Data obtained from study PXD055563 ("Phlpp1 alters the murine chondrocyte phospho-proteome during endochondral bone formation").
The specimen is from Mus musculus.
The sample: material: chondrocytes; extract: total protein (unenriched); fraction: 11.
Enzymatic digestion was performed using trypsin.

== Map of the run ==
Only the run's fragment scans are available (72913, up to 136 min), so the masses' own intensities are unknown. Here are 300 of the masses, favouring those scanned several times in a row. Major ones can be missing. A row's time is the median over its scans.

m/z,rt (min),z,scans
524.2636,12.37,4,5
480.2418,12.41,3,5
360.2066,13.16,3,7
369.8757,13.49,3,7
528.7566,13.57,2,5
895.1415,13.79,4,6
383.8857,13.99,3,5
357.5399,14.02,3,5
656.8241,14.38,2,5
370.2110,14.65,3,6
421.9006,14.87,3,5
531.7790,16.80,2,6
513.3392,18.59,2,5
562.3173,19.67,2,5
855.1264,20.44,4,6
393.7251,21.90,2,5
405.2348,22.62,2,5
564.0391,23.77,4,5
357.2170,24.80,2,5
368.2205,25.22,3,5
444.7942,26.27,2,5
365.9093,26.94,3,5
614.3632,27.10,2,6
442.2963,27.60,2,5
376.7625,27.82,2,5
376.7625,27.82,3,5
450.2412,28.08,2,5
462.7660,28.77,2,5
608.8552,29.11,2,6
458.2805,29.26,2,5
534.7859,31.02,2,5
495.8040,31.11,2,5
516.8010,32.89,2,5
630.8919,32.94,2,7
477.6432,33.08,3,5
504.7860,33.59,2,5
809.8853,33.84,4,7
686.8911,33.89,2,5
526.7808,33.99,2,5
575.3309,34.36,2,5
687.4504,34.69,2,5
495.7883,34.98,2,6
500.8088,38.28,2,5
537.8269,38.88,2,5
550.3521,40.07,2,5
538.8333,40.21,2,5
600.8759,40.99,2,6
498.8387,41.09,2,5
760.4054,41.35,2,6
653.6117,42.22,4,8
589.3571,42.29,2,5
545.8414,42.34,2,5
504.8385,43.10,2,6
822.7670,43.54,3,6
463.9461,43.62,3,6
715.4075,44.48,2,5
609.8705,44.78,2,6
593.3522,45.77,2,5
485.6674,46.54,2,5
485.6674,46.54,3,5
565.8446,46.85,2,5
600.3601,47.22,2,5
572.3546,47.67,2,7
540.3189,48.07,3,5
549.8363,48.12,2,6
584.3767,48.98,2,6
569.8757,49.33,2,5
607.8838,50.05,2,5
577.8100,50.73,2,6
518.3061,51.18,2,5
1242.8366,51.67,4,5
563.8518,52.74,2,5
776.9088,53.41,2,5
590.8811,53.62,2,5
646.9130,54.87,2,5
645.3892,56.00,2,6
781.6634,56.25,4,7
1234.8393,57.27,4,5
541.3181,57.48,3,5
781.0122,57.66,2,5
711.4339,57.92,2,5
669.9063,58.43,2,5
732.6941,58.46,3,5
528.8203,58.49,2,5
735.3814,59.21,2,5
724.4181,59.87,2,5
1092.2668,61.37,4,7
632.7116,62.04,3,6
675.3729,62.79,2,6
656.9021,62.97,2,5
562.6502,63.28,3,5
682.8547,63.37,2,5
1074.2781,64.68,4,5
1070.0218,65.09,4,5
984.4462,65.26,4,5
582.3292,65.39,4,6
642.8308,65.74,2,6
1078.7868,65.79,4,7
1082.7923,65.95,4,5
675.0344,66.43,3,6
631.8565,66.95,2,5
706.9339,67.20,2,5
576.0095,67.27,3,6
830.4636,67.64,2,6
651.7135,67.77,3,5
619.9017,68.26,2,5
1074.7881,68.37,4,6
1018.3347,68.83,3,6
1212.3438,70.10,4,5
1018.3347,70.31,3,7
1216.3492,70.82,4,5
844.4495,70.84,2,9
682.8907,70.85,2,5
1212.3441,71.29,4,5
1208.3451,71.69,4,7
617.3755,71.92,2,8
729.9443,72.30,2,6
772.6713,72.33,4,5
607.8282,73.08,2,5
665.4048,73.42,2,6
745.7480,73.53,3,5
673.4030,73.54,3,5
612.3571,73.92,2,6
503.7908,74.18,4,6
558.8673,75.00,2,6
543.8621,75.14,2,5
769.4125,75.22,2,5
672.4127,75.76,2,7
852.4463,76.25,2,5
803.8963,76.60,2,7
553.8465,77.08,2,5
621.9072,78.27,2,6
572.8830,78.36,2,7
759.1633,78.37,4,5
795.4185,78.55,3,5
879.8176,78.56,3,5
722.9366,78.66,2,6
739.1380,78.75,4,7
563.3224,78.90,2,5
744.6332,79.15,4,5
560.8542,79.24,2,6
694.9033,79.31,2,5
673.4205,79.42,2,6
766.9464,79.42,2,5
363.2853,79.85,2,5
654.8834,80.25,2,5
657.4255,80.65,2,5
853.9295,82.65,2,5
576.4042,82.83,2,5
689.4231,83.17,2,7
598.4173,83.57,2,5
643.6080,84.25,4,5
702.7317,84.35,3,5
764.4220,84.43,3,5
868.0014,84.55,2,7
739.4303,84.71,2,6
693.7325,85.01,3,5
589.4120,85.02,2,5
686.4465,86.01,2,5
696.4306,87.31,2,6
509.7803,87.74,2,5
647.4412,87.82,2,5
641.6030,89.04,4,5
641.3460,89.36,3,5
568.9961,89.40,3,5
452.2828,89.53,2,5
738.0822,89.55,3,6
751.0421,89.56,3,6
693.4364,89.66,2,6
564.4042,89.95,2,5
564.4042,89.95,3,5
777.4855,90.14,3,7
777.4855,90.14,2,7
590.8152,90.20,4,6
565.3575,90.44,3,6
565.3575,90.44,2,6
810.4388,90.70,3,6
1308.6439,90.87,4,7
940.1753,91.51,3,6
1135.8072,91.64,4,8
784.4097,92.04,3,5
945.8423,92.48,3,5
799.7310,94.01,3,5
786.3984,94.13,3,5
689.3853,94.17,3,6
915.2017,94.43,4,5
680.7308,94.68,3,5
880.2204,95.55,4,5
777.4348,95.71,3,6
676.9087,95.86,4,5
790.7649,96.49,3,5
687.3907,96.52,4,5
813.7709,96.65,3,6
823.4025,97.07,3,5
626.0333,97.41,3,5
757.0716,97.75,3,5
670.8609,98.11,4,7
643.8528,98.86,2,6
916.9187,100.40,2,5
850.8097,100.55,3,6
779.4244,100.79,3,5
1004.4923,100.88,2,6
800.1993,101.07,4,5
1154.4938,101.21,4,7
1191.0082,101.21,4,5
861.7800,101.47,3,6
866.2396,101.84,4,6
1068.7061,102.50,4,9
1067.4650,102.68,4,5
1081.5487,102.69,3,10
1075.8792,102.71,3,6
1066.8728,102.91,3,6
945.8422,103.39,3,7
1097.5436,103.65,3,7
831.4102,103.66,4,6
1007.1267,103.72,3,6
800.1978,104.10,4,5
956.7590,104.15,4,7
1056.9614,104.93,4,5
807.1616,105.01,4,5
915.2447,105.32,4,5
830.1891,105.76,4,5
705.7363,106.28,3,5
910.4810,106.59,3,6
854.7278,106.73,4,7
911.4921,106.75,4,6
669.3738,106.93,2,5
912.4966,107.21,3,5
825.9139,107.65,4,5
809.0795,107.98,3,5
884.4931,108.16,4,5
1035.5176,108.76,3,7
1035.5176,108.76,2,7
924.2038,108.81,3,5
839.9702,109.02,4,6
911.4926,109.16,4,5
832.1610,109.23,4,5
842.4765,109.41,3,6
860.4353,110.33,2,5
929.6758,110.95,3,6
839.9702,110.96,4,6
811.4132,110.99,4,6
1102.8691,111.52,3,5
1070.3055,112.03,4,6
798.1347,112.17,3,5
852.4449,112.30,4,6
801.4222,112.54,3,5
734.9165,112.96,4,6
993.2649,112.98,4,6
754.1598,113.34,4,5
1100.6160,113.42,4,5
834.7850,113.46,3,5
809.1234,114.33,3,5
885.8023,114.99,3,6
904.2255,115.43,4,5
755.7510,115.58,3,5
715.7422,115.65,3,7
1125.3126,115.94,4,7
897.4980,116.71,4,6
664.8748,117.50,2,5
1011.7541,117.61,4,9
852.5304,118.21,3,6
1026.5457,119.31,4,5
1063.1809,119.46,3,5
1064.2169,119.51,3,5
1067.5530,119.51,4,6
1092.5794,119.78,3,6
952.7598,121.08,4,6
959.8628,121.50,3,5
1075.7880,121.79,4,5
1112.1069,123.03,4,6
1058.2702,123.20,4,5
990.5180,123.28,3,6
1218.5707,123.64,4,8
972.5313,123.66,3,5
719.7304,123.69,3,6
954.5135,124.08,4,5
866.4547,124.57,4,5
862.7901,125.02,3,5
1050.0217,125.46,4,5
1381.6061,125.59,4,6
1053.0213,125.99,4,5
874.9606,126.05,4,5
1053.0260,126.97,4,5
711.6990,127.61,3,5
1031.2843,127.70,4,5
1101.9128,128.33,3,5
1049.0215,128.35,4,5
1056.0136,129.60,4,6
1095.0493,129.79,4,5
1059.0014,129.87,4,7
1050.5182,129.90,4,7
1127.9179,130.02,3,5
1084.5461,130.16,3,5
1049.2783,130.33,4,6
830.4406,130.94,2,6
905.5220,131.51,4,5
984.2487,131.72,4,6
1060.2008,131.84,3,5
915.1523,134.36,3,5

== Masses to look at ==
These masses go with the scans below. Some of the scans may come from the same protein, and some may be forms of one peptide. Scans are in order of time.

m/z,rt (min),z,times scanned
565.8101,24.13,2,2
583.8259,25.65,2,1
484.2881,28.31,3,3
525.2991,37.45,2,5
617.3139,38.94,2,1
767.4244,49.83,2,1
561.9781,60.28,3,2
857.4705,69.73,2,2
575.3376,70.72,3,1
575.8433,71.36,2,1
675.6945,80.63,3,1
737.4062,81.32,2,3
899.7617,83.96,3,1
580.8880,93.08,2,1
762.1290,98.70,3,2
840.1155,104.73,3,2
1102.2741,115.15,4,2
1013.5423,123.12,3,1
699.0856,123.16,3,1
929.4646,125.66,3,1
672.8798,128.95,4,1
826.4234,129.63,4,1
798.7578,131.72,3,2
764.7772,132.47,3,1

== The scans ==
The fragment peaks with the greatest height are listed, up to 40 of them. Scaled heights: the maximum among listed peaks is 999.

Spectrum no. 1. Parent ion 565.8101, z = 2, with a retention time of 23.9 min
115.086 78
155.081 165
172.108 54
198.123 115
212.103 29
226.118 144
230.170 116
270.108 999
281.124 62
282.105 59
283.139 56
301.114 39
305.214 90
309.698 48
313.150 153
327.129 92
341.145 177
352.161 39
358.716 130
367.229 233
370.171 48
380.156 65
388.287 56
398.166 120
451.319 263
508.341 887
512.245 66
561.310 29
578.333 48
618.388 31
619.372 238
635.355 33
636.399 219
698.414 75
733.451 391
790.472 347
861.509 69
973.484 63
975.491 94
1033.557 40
Peak annotations: b3 270.108, y4 733.451, y1 451.319, y3-NH3 619.372, y4++ 367.229, y3 636.399, internal-DPGA 341.145, internal-PG 155.081, internal-PGA 226.118, y4-NH3++ 358.716, b5 398.166, b4 327.129, whole tag 305.214, y6 861.509, b5-H2O 380.156, internal-PGQ 283.139, a5 370.171, y3-H2O 618.388
Call: GDPGAPGQK(tmtpro)
ID confidence: fair
Also possible: none close

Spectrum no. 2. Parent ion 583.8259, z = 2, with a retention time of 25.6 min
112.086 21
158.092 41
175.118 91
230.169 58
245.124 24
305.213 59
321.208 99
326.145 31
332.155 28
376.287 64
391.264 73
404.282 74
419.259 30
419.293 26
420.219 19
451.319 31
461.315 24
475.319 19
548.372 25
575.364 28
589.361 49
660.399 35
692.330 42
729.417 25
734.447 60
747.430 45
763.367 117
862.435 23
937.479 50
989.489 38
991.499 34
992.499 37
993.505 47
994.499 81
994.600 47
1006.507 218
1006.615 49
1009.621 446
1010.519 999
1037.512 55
Peak annotations: y9 763.367, y1 175.118, b1 404.282, a1 376.287, whole tag 305.213, b4 589.361, b6 747.430, y8 692.330, y1-NH3 158.092, b5 660.399, y3-NH3 332.155, b6-H2O 729.417, y2-NH3 245.124, imm. R-NH3 112.086, b2 475.319, y4 420.219
Call: (tmtpro)-VAGGASASSR
ID confidence: firm
Also possible: none close

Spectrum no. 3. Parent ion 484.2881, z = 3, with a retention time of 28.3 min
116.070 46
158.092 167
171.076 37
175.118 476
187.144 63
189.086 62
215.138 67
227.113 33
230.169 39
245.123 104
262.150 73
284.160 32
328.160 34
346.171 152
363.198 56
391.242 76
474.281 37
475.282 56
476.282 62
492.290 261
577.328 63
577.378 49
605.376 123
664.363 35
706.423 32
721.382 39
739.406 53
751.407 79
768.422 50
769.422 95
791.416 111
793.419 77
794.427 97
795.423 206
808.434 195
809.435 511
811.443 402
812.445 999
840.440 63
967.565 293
Peak annotations: nothing assigned
Call: unidentified

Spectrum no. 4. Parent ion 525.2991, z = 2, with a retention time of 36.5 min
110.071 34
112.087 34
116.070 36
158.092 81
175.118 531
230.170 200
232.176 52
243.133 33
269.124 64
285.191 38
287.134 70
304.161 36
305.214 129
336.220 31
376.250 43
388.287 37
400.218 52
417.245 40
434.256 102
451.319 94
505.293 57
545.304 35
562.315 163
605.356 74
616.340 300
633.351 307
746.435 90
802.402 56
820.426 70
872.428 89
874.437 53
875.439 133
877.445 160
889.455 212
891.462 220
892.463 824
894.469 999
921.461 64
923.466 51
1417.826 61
Peak annotations: y1 175.118, b4 633.351, y6 616.340, b3 562.315, whole tag 305.214, b1 434.256, b5 746.435, y1-NH3 158.092, a4 605.356, y2-NH3 287.134, b2 505.293, y3-NH3 400.218, y3 417.245, y2 304.161, y5 545.304, imm. R-NH3 112.087
Call: (tmtpro)-EAGALER
ID confidence: fair
Also possible: (tmtpro)-EAGAIER (speculative)
The I/L forms fit the peaks equally well.

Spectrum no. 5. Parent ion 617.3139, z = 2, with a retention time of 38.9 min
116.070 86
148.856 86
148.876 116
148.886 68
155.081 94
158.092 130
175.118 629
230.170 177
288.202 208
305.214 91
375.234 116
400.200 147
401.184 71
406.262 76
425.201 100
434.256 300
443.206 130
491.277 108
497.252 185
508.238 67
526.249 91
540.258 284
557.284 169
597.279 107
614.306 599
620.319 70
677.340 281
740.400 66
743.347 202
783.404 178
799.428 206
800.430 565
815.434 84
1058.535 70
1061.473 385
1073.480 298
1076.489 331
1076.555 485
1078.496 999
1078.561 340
Peak annotations: y1 175.118, y6 614.306, y5-NH3 540.258, b4 677.340, y7 743.347, y5 557.284, y4-NH3 443.206, y1-NH3 158.092, b2 491.277, y6-NH3 597.279, whole tag 305.214, b3 620.319
Call: (tmtpro)-GEEGPPGMR
ID confidence: firm
Also possible: none close

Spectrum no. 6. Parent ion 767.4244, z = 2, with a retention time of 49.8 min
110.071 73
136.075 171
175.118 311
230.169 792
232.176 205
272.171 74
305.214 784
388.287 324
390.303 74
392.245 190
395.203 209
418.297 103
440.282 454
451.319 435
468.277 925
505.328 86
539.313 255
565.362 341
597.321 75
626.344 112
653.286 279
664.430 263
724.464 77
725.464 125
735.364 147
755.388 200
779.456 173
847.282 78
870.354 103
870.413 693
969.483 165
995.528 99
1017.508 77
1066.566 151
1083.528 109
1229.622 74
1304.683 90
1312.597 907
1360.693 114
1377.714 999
Peak annotations: b1 468.277, whole tag 305.214, b5 870.413, a1 440.282, y1 451.319, y2 565.362, y3 664.430, b2 539.313, b4 755.388, y4 779.456, imm. Y 136.075, b6 969.483, y7 1066.566, b3 626.344, b7 1083.528, y6 995.528
Call: (tmtpro)-YASEN(deam)VNK(tmtpro)
ID confidence: firm
Also possible: none close

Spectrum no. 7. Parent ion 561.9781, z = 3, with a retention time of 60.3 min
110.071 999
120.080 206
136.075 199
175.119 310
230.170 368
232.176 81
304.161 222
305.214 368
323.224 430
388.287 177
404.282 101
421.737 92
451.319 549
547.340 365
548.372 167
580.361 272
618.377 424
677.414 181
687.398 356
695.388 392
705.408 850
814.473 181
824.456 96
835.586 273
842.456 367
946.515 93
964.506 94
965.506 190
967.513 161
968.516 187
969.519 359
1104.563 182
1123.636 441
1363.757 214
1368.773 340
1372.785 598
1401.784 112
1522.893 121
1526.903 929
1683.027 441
Peak annotations: imm. H 110.071, b4 705.408, y1 451.319, b3 618.377, y3 695.388, whole tag 305.214, p++ 842.456, b2 547.340, b4-H2O 687.398, y2 580.361, imm. F 120.080, b7 1104.563, a4 677.414, b5-H2O 824.456, b5++ 421.737
Call: (tmtpro)-LEASHFDEK(tmtpro)
ID confidence: firm
Also possible: none close

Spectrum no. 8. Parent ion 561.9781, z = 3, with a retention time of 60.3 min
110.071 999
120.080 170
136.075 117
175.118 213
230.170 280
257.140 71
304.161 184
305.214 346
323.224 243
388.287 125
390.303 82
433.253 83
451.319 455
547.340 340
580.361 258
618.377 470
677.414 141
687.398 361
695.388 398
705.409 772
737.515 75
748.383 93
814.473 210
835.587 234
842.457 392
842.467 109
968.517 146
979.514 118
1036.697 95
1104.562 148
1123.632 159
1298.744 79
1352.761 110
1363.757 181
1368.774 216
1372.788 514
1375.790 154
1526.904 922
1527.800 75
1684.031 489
Same precursor as scan 7 and at about the same time. Shared peaks include scan 7's b2, b3, b4, b7, y1, y2 and y3.
Peak annotations: imm. H 110.071, b4 705.409, b3 618.377, y1 451.319, y3 695.388, y4 842.457, b4-H2O 687.398, whole tag 305.214, b2 547.340, y2 580.361, a5 814.473, imm. F 120.080, b7 1104.562, a4 677.414, y5 979.514, b5 842.467, a1 390.303
Call: (tmtpro)-LEASHFDEK(tmtpro)
ID confidence: firm
Also possible: none close

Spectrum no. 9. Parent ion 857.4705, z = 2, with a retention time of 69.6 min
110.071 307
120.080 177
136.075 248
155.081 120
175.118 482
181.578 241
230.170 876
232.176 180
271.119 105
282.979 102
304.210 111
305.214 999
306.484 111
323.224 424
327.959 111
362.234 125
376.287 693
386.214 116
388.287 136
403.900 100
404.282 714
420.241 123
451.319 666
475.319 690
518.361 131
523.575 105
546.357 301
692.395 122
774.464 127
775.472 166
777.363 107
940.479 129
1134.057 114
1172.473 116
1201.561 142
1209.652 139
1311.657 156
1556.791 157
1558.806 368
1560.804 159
Peak annotations: whole tag 305.214, b1 404.282, a1 376.287, b2 475.319, y1 451.319, b3 546.357, a3 518.361, y5 940.479, b5 774.464
Call: (tmtpro)-VAALDC(cam)AEEK(tmtpro)
ID confidence: good
Also possible: none close

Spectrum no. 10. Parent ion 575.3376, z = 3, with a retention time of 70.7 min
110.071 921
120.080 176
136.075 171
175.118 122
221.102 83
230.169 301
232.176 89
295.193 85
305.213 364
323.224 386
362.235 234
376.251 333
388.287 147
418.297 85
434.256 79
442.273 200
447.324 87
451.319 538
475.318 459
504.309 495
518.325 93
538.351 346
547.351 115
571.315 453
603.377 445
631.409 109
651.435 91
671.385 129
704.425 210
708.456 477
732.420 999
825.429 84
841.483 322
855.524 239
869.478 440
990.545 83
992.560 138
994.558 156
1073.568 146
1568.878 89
Peak annotations: b4 732.420, imm. H 110.071, y1 451.319, y4 708.456, b2 475.318, b3 603.377, b5 869.478, whole tag 305.213, y2 538.351, a5 841.483, y5 855.524, b1 362.235, a4 704.425, imm. F 120.080, b7 1073.568, y3 651.435, a2 447.324
Call: (tmtpro)-GIQEHFGLSK(tmtpro)
ID confidence: firm
Also possible: none close

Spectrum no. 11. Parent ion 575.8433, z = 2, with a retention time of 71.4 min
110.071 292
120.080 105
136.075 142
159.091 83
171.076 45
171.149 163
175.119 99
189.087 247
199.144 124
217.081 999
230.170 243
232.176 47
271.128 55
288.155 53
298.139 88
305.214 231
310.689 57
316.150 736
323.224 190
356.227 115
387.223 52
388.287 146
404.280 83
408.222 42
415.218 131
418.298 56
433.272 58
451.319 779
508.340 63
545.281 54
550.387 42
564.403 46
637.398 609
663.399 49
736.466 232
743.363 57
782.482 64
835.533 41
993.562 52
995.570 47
Peak annotations: b2 217.081, y1 451.319, b3 316.150, y2 637.398, a2 189.087, y3 736.466, whole tag 305.214, internal-VV-CO 171.149, b4 415.218, internal-VV 199.144, b3-H2O 298.139, imm. W 159.091, a3 288.155, a4 387.223, y4 835.533
Call: SEVVVWK(tmtpro)
ID confidence: firm
Also possible: none close

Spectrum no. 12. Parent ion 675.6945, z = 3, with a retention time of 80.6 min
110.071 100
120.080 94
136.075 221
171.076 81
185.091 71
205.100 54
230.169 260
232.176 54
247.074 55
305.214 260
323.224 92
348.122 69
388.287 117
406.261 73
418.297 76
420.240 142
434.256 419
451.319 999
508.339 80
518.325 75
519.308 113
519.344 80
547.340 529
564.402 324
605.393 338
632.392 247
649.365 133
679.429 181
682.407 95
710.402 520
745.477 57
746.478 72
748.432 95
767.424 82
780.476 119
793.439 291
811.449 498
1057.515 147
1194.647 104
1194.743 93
Peak annotations: y1 451.319, b2 547.340, b3 710.402, b4 811.449, b1 434.256, y2 564.402, b4-H2O 793.439, whole tag 305.214, imm. Y 136.075, y3 679.429, b6 1057.515, y4 780.476, a3 682.407, a2 519.344, a1 406.261, internal-TMD 348.122, internal-MD 247.074
Call: (tmtpro)-EIYTMDSTTDIK(tmtpro)
ID confidence: firm
Also possible: none close

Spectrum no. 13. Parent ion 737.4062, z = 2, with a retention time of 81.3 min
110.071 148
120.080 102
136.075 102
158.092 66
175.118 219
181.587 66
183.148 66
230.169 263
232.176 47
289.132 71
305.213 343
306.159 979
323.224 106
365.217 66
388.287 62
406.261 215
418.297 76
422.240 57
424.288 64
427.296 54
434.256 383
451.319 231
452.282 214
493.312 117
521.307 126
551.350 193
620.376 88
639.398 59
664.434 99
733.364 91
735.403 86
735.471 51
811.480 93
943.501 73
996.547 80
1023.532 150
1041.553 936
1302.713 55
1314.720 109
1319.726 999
Peak annotations: y2 306.159, b1 434.256, whole tag 305.213, y1 175.118, a1 406.261, y10-NH3 1023.532, internal-PPLGGV 521.307, y7 733.364, y9 943.501, y2-NH3 289.132, y1-NH3 158.092, internal-PPLG 365.217, internal-PPLGG 422.240
Call: (tmtpro)-EPPLGGVVDMR
ID confidence: firm
Also possible: none close
Another precursor seems to contribute: (tmtpro)-FVIATSTK(tmtpro) (2+, m/z 737.96): y1 451.319, b2 551.350, y3 639.398, b3 664.434, b4 735.471, y5 811.480

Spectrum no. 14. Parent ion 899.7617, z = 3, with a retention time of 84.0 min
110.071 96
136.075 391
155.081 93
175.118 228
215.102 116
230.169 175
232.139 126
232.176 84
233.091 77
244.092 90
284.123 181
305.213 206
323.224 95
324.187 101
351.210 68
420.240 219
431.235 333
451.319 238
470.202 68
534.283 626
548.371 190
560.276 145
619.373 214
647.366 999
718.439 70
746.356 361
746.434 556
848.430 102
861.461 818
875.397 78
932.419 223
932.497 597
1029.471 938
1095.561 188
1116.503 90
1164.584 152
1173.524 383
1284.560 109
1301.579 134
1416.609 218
Peak annotations: b3 647.366, y9 1029.471, b5 861.461, b2 534.283, b6 932.497, b4 746.434, imm. Y 136.075, y11 1173.524, y6 746.356, y4 431.235, y1 175.118, y8 932.419, b1 420.240, y13 1416.609, a3 619.373, whole tag 305.213, b7 1095.561, internal-PGE 284.123, b8-H2O 1164.584, y5 560.276, y12 1301.579, y2 232.139, internal-VD 215.102, y12-NH3 1284.560, internal-PG 155.081, y10 1116.503, internal-DQ 244.092, y7 875.397, a4 718.439, internal-PGEW 470.202
Call: (tmtpro)-DNLVDAYSVDQGSPGEWEAQGR
ID confidence: firm
Also possible: none close

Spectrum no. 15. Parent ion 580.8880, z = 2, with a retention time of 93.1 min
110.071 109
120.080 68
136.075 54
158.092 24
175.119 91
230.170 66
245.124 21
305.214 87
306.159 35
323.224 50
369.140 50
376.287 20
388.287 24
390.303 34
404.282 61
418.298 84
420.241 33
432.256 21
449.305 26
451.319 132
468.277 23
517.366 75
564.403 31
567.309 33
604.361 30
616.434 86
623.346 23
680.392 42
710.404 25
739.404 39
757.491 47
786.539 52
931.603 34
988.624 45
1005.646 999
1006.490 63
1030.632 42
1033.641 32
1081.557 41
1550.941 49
Peak annotations: y1 175.119, whole tag 305.214, b3 616.434, b2 517.366, b1 404.282, b5 786.539, y7 757.491, y1-NH3 158.092, y4 432.256, y2-NH3 245.124, a1 376.287
Call: (tmtpro)-VLVIGLSR
ID confidence: firm
Also possible: none close

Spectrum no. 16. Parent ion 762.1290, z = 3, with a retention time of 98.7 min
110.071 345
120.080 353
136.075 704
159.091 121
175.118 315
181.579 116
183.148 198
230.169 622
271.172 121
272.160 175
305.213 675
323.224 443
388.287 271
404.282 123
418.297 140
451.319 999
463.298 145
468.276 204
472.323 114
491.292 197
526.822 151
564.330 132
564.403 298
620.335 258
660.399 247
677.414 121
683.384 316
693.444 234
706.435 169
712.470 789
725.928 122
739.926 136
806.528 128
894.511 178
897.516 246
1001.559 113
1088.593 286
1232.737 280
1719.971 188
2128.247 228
Peak annotations: y1 451.319, whole tag 305.213, b6++ 683.384, y2 564.403, y8 1232.737, b2 620.335, y3 693.444, b1 491.292, b3++ 526.822, a1 463.298, b7++ 739.926, y4 806.528, imm. W 159.091
Call: (tmtpro)-WEK(tmtpro)PSEILEIK(tmtpro)
ID confidence: firm
Also possible: none close

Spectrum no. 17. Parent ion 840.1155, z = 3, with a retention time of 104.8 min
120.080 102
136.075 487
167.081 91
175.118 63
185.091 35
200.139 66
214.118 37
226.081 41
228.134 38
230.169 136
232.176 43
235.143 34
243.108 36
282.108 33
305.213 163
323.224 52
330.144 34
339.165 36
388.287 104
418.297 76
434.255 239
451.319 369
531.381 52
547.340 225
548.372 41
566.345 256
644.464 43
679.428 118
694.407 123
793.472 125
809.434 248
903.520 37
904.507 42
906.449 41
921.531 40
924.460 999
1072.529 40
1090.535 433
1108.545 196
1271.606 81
Peak annotations: b5 924.460, imm. Y 136.075, b7-H2O 1090.535, y1 451.319, y2 566.345, b4 809.434, b1 434.255, b2 547.340, b7 1108.545, whole tag 305.213, y4 793.472, b3 694.407, y3 679.428, imm. F 120.080, internal-PS-H2O 167.081, b8 1271.606, internal-NI-CO 200.139, y5-NH3 904.507, b5-H2O 906.449, y5 921.531, internal-NI 228.134, internal-VN 214.118, y5-H2O 903.520, internal-QN 243.108, internal-PS 185.091
Call: (tmtpro)-ELFDDPSYVNIQNLDK(tmtpro)
ID confidence: firm
Also possible: none close

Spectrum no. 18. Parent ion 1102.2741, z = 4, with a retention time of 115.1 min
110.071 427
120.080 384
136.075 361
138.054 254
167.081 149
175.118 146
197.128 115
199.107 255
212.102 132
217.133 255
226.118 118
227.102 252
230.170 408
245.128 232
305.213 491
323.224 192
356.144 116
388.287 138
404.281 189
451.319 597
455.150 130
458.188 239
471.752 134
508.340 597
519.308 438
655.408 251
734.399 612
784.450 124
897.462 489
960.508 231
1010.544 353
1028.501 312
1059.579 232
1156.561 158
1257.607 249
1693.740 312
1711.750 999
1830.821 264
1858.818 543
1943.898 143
Peak annotations: b12 1711.750, b4 734.399, y1 451.319, y2 508.340, b13 1858.818, whole tag 305.213, b5 897.462, imm. H 110.071, imm. F 120.080, imm. Y 136.075, y6 1010.544, b12-H2O 1693.740, b6 1028.501, a13 1830.821, internal-PF-CO 217.133, internal-TP 199.107, internal-PE 227.102, y3 655.408, b8 1257.607, internal-PSTGD 458.188, internal-PF 245.128, b7 1156.561, internal-NP 212.102, internal-HSDD 455.150, y4 784.450, internal-PEE 356.144
Call: (tmtpro)-QTAEYMQTHSDDFLPFLTNPSTGDMYTPEEFGK(tmtpro)
ID confidence: good
Also possible: none close

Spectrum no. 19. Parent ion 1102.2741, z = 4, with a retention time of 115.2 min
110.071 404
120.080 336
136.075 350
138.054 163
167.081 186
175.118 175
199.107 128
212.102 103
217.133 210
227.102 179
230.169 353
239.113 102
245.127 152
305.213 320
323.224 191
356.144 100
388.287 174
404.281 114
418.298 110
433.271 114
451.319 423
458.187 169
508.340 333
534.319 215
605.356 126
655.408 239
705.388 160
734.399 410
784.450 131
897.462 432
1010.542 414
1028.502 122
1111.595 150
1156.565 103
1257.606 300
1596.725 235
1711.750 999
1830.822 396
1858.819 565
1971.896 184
Same precursor as scan 18 and at about the same time. The peaks in common include that scan's b8, b12, b13, y1, y2, y3, y4 and y6.
Peak annotations: b12 1711.750, b13 1858.819, b5 897.462, y1 451.319, y6 1010.542, b4 734.399, imm. H 110.071, a13 1830.822, imm. Y 136.075, imm. F 120.080, y2 508.340, whole tag 305.213, b8 1257.606, y3 655.408, b11 1596.725, b2 534.319, internal-PF-CO 217.133, b14 1971.896, internal-PE 227.102, internal-PSTGD 458.187, internal-PF 245.127, y7 1111.595, y4 784.450, internal-TP 199.107, b3 605.356, b6 1028.502, b1 433.271, b7 1156.565, internal-NP 212.102, internal-TH 239.113, internal-PEE 356.144
Call: (tmtpro)-QTAEYMQTHSDDFLPFLTNPSTGDMYTPEEFGK(tmtpro)
ID confidence: firm
Also possible: none close

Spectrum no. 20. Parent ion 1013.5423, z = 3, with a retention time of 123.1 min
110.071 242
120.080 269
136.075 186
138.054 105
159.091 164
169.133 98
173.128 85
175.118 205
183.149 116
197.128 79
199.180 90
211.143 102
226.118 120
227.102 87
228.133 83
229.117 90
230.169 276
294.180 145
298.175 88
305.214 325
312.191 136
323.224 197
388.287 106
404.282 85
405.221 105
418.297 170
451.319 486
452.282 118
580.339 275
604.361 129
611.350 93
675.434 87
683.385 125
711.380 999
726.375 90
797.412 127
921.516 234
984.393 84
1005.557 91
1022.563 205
Peak annotations: b4 711.380, y1 451.319, whole tag 305.214, b3 580.339, imm. F 120.080, b6 921.516, b7 1022.563, internal-PIT-H2O 294.180, internal-PIT 312.191, y4 797.412, a4 683.385, b1 452.282, internal-PI-CO 183.149, internal-PI 211.143, y2 611.350, y3 726.375, internal-LN 228.133
Call: (tmtpro)-FAGMPITLTVSTSSLNLMAADC(cam)K(tmtpro) as its M+2 isotope
ID confidence: good
Also possible: none close

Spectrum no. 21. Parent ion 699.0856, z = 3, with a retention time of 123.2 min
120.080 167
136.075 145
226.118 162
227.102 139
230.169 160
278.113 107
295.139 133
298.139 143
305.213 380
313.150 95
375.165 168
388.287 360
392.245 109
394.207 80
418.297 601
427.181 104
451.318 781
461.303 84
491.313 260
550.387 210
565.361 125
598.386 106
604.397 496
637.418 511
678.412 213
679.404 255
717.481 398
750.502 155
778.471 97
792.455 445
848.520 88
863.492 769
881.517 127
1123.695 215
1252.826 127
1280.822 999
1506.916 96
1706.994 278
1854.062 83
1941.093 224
Peak annotations: y1 451.318, b5 863.492, b1 418.297, b4 792.455, whole tag 305.213, y3 679.404, b3 678.412, internal-PYN 375.165, imm. Y 136.075, y2 565.361, y4 778.471
Call: (tmtpro)-IPYNAILDLVNNK(tmtpro)
ID confidence: firm
Also possible: none close

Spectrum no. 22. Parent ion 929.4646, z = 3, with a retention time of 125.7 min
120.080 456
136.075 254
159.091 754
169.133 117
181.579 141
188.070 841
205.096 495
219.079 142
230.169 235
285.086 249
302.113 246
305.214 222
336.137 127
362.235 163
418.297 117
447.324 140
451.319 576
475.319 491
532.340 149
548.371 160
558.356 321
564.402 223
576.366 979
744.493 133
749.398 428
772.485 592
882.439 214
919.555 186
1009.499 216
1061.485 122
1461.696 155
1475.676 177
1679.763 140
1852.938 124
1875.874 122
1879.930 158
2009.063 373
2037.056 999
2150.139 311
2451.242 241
Peak annotations: b16 2037.056, b3 576.366, imm. W 159.091, b5 772.485, y1 205.096, b2 475.319, imm. F 120.080, a16 2009.063, b3-H2O 558.356, b17 2150.139, imm. Y 136.075, internal-WD 302.113, b19 2451.242, whole tag 305.214, b6 919.555, b1 362.235, a3 548.371, a2 447.324, a5 744.493, y2 336.137
Call: (tmtpro)-GLTPVFGPYTRPTESELWDMW
ID confidence: good
Also possible: none close

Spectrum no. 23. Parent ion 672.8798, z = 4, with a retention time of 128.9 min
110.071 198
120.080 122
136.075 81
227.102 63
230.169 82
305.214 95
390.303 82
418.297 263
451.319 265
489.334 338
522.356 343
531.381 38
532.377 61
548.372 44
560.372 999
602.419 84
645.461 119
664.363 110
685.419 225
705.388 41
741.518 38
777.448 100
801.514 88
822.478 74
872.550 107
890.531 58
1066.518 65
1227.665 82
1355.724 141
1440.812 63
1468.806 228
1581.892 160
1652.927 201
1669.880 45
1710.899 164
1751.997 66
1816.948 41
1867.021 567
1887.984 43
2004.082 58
Peak annotations: b3 560.372, b15 1867.021, y2 522.356, b2 489.334, y1 451.319, b1 418.297, b11 1468.806, y3 685.419, b13 1652.927, imm. H 110.071, b12 1581.892, b10 1355.724, imm. F 120.080, b6 872.550, whole tag 305.214, b5 801.514, b9 1227.665, a1 390.303, imm. Y 136.075, y4 822.478, b14 1751.997, a11 1440.812, a3 532.377, b16 2004.082, y12 1669.880, y14 1887.984, y13 1816.948
Call: (tmtpro)-IAALQAFADQLIAVDHYAK(tmtpro) and a sodium ion in place of a proton (+21.982 Da), position not fixed by the fragments
ID confidence: good
Also possible: none close

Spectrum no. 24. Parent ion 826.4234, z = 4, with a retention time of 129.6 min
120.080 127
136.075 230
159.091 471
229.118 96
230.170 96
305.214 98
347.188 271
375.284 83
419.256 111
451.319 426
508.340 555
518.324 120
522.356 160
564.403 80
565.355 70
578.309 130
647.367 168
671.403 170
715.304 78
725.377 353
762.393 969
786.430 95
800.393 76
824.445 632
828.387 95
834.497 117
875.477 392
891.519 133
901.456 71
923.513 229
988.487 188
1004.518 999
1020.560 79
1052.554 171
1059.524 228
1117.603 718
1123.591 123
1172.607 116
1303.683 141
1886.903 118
Peak annotations: b6 1004.518, b4 762.393, b7 1117.603, y2 508.340, imm. W 159.091, y1 451.319, b5 875.477, imm. Y 136.075, y7 1059.524, y6 988.487, y3 671.403, b3 647.367, b8 1303.683, b2 518.324, y14 1886.903, y8 1172.607, b1 419.256, whole tag 305.214, internal-VE 229.118, y4 786.430, y5 901.456
Call: (tmtpro)-NVEDIELWLYEVEGHLASDDYGK(tmtpro)
ID confidence: firm
Also possible: none close
Another precursor seems to contribute: (tmtpro)-SADFVVEAIGDDVGTLGFSVEGPSQAK(tmtpro) (4+, m/z 826.69): y2 522.356, b3 578.309, b4 725.377, b5 824.445, y5 834.497, y6 891.519, b6 923.513, y7 1020.560, b7 1052.554, b8 1123.591

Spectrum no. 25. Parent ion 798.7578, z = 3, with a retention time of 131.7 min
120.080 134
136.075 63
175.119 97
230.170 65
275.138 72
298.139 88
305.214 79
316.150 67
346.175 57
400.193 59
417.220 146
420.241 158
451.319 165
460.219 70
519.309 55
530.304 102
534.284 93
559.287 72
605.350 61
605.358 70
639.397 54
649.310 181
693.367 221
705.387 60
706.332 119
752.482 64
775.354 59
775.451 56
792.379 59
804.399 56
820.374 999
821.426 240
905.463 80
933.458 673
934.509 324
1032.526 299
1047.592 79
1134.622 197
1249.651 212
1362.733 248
Peak annotations: b5 820.374, b6 933.458, y7 934.509, b7 1032.526, y11 1362.733, y6 821.426, y5 693.367, y10 1249.651, y9 1134.622, b3 649.310, b1 420.241, y3 417.220, b4 706.332, y4 530.304, y1 175.119, b2 534.284, internal-IDS-H2O 298.139, a6 905.463, y8 1047.592, whole tag 305.214, internal-IDS 316.150, imm. Y 136.075, a5 792.379, y3-NH3 400.193, y6-NH3 804.399
Call: (tmtpro)-N(deam)NDGNLVIDSLLQYINQR
ID confidence: good
Also possible: none close

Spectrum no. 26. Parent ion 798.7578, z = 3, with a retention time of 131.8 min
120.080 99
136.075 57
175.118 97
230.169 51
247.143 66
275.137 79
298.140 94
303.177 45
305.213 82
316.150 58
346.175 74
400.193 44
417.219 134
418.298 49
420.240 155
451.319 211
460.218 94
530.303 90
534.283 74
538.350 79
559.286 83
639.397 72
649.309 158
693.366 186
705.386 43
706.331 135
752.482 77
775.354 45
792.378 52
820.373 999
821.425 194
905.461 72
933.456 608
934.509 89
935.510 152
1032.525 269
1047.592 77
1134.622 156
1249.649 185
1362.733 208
Same precursor as scan 25 and at about the same time. Recurring here: that scan's y4, y5, y6, y7, y8, y9, y10 and y11.
Peak annotations: b5 820.373, b6 933.456, b7 1032.525, y11 1362.733, y6 821.425, y5 693.366, y10 1249.649, b3 649.309, y9 1134.622, b1 420.240, b4 706.331, y3 417.219, y1 175.118, internal-IDS-H2O 298.140, y4 530.303, y7 934.509, whole tag 305.213, y8 1047.592, b2 534.283, a6 905.461, internal-IDS 316.150, imm. Y 136.075, a5 792.378, y2 303.177, y3-NH3 400.193
Call: (tmtpro)-N(deam)NDGNLVIDSLLQYINQR
ID confidence: good
Also possible: none close

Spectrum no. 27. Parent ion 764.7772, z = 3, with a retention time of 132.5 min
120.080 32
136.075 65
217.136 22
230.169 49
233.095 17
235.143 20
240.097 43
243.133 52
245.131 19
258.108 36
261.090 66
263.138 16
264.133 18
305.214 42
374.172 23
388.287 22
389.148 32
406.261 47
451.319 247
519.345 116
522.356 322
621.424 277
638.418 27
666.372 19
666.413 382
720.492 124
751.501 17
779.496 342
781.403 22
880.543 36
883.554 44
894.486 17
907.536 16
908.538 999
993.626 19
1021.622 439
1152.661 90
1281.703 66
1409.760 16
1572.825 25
Peak annotations: b5 908.538, b6 1021.622, b3 666.413, b4 779.496, y2 522.356, y3 621.424, y1 451.319, y4 720.492, b2 519.345, b7 1152.661, internal-ME 261.090, b8 1281.703, imm. Y 136.075, internal-LE 243.133, b1 406.261, y5 883.554, internal-EQ-H2O 240.097, whole tag 305.214, internal-EQ 258.108, a5 880.543, internal-MEQ 389.148, imm. F 120.080, a3 638.418, b10 1572.825, internal-ELM 374.172, internal-LM-CO 217.136, internal-YV-CO 235.143, a6 993.626, internal-LM 245.131, a4 751.501, internal-ME-CO 233.095, internal-YV 263.138, b9 1409.760
Call: (tmtpro)-TLFLELMEQYVVAK(tmtpro)
ID confidence: firm
Also possible: none close

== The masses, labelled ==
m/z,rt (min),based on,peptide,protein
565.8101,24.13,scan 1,GDPGAPGQK(tmtpro) (uncertain),-
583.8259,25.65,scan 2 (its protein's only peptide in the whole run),(tmtpro)-VAGGASASSR,Mtmr1 (rests on one peptide)
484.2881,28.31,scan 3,unknown,-
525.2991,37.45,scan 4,(tmtpro)-EAGALER (I or L uncertain),Plxnb2 (or a close relative)
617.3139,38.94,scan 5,(tmtpro)-GEEGPPGMR,Col16a1
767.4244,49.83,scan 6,(tmtpro)-YASEN(deam)VNK(tmtpro),Rab1a (or a close relative)
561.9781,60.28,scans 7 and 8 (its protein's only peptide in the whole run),(tmtpro)-LEASHFDEK(tmtpro),Ddx49 (rests on one peptide)
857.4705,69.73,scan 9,(tmtpro)-VAALDC(cam)AEEK(tmtpro),Qsox2
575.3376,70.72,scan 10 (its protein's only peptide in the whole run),(tmtpro)-GIQEHFGLSK(tmtpro),Galk2 (rests on one peptide)
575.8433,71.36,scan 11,SEVVVWK(tmtpro),Qsox2
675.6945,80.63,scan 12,(tmtpro)-EIYTMDSTTDIK(tmtpro),Lamp1
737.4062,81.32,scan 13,(tmtpro)-EPPLGGVVDMR,Shc1
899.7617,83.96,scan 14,(tmtpro)-DNLVDAYSVDQGSPGEWEAQGR,Qsox2
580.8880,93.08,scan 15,(tmtpro)-VLVIGLSR,Ints1
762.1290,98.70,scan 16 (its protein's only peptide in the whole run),(tmtpro)-WEK(tmtpro)PSEILEIK(tmtpro),Mettl9 (rests on one peptide)
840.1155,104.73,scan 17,(tmtpro)-ELFDDPSYVNIQNLDK(tmtpro),Shc1
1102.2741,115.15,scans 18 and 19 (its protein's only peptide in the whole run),(tmtpro)-QTAEYMQTHSDDFLPFLTNPSTGDMYTPEEFGK(tmtpro),Otud6b (rests on one peptide)
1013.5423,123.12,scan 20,(tmtpro)-FAGMPITLTVSTSSLNLMAADC(cam)K(tmtpro) as its M+2 isotope,Shc1
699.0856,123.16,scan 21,(tmtpro)-IPYNAILDLVNNK(tmtpro),Qsox2
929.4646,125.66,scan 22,(tmtpro)-GLTPVFGPYTRPTESELWDMW,Mest
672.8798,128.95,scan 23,(tmtpro)-IAALQAFADQLIAVDHYAK(tmtpro) with a sodium ion in place of a proton (+21.982 Da) (unlocalised),Sptan1
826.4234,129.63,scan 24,(tmtpro)-NVEDIELWLYEVEGHLASDDYGK(tmtpro),Sptan1
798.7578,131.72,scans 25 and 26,(tmtpro)-N(deam)NDGNLVIDSLLQYINQR,Mest
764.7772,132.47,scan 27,(tmtpro)-TLFLELMEQYVVAK(tmtpro),Plxnb2

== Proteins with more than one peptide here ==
- Scans 4 and 27: 2 peptides of Plexin-B2 (Plxnb2, B2RXS4). These scans cover residues 1035-1041 and 1375-1388 of its 1842 residues. 1 of the peptides could also come from a close relative.
- Scans 9, 11, 14 and 21: 4 peptides of Sulfhydryl oxidase 2 (Qsox2, Q3TMX7). These scans cover residues 111-120, 303-309, 383-395 and 559-580 of its 692 residues.
- Scans 13, 17 and 20: 3 peptides of SHC-transforming protein 1 (Shc1, P98083). These scans cover residues 227-249, 357-367 and 416-431 of its 579 residues.
- Scans 22, 25 and 26: 2 peptides of Mesoderm-specific transcript protein (Mest, Q07646). These scans cover residues 216-236 and 241-258 of its 335 residues.
- Scans 23 and 24: 2 peptides of Spectrin alpha chain, non-erythrocytic 1 (Sptan1, P16546). These scans cover residues 686-708 and 1501-1519 of its 2472 residues.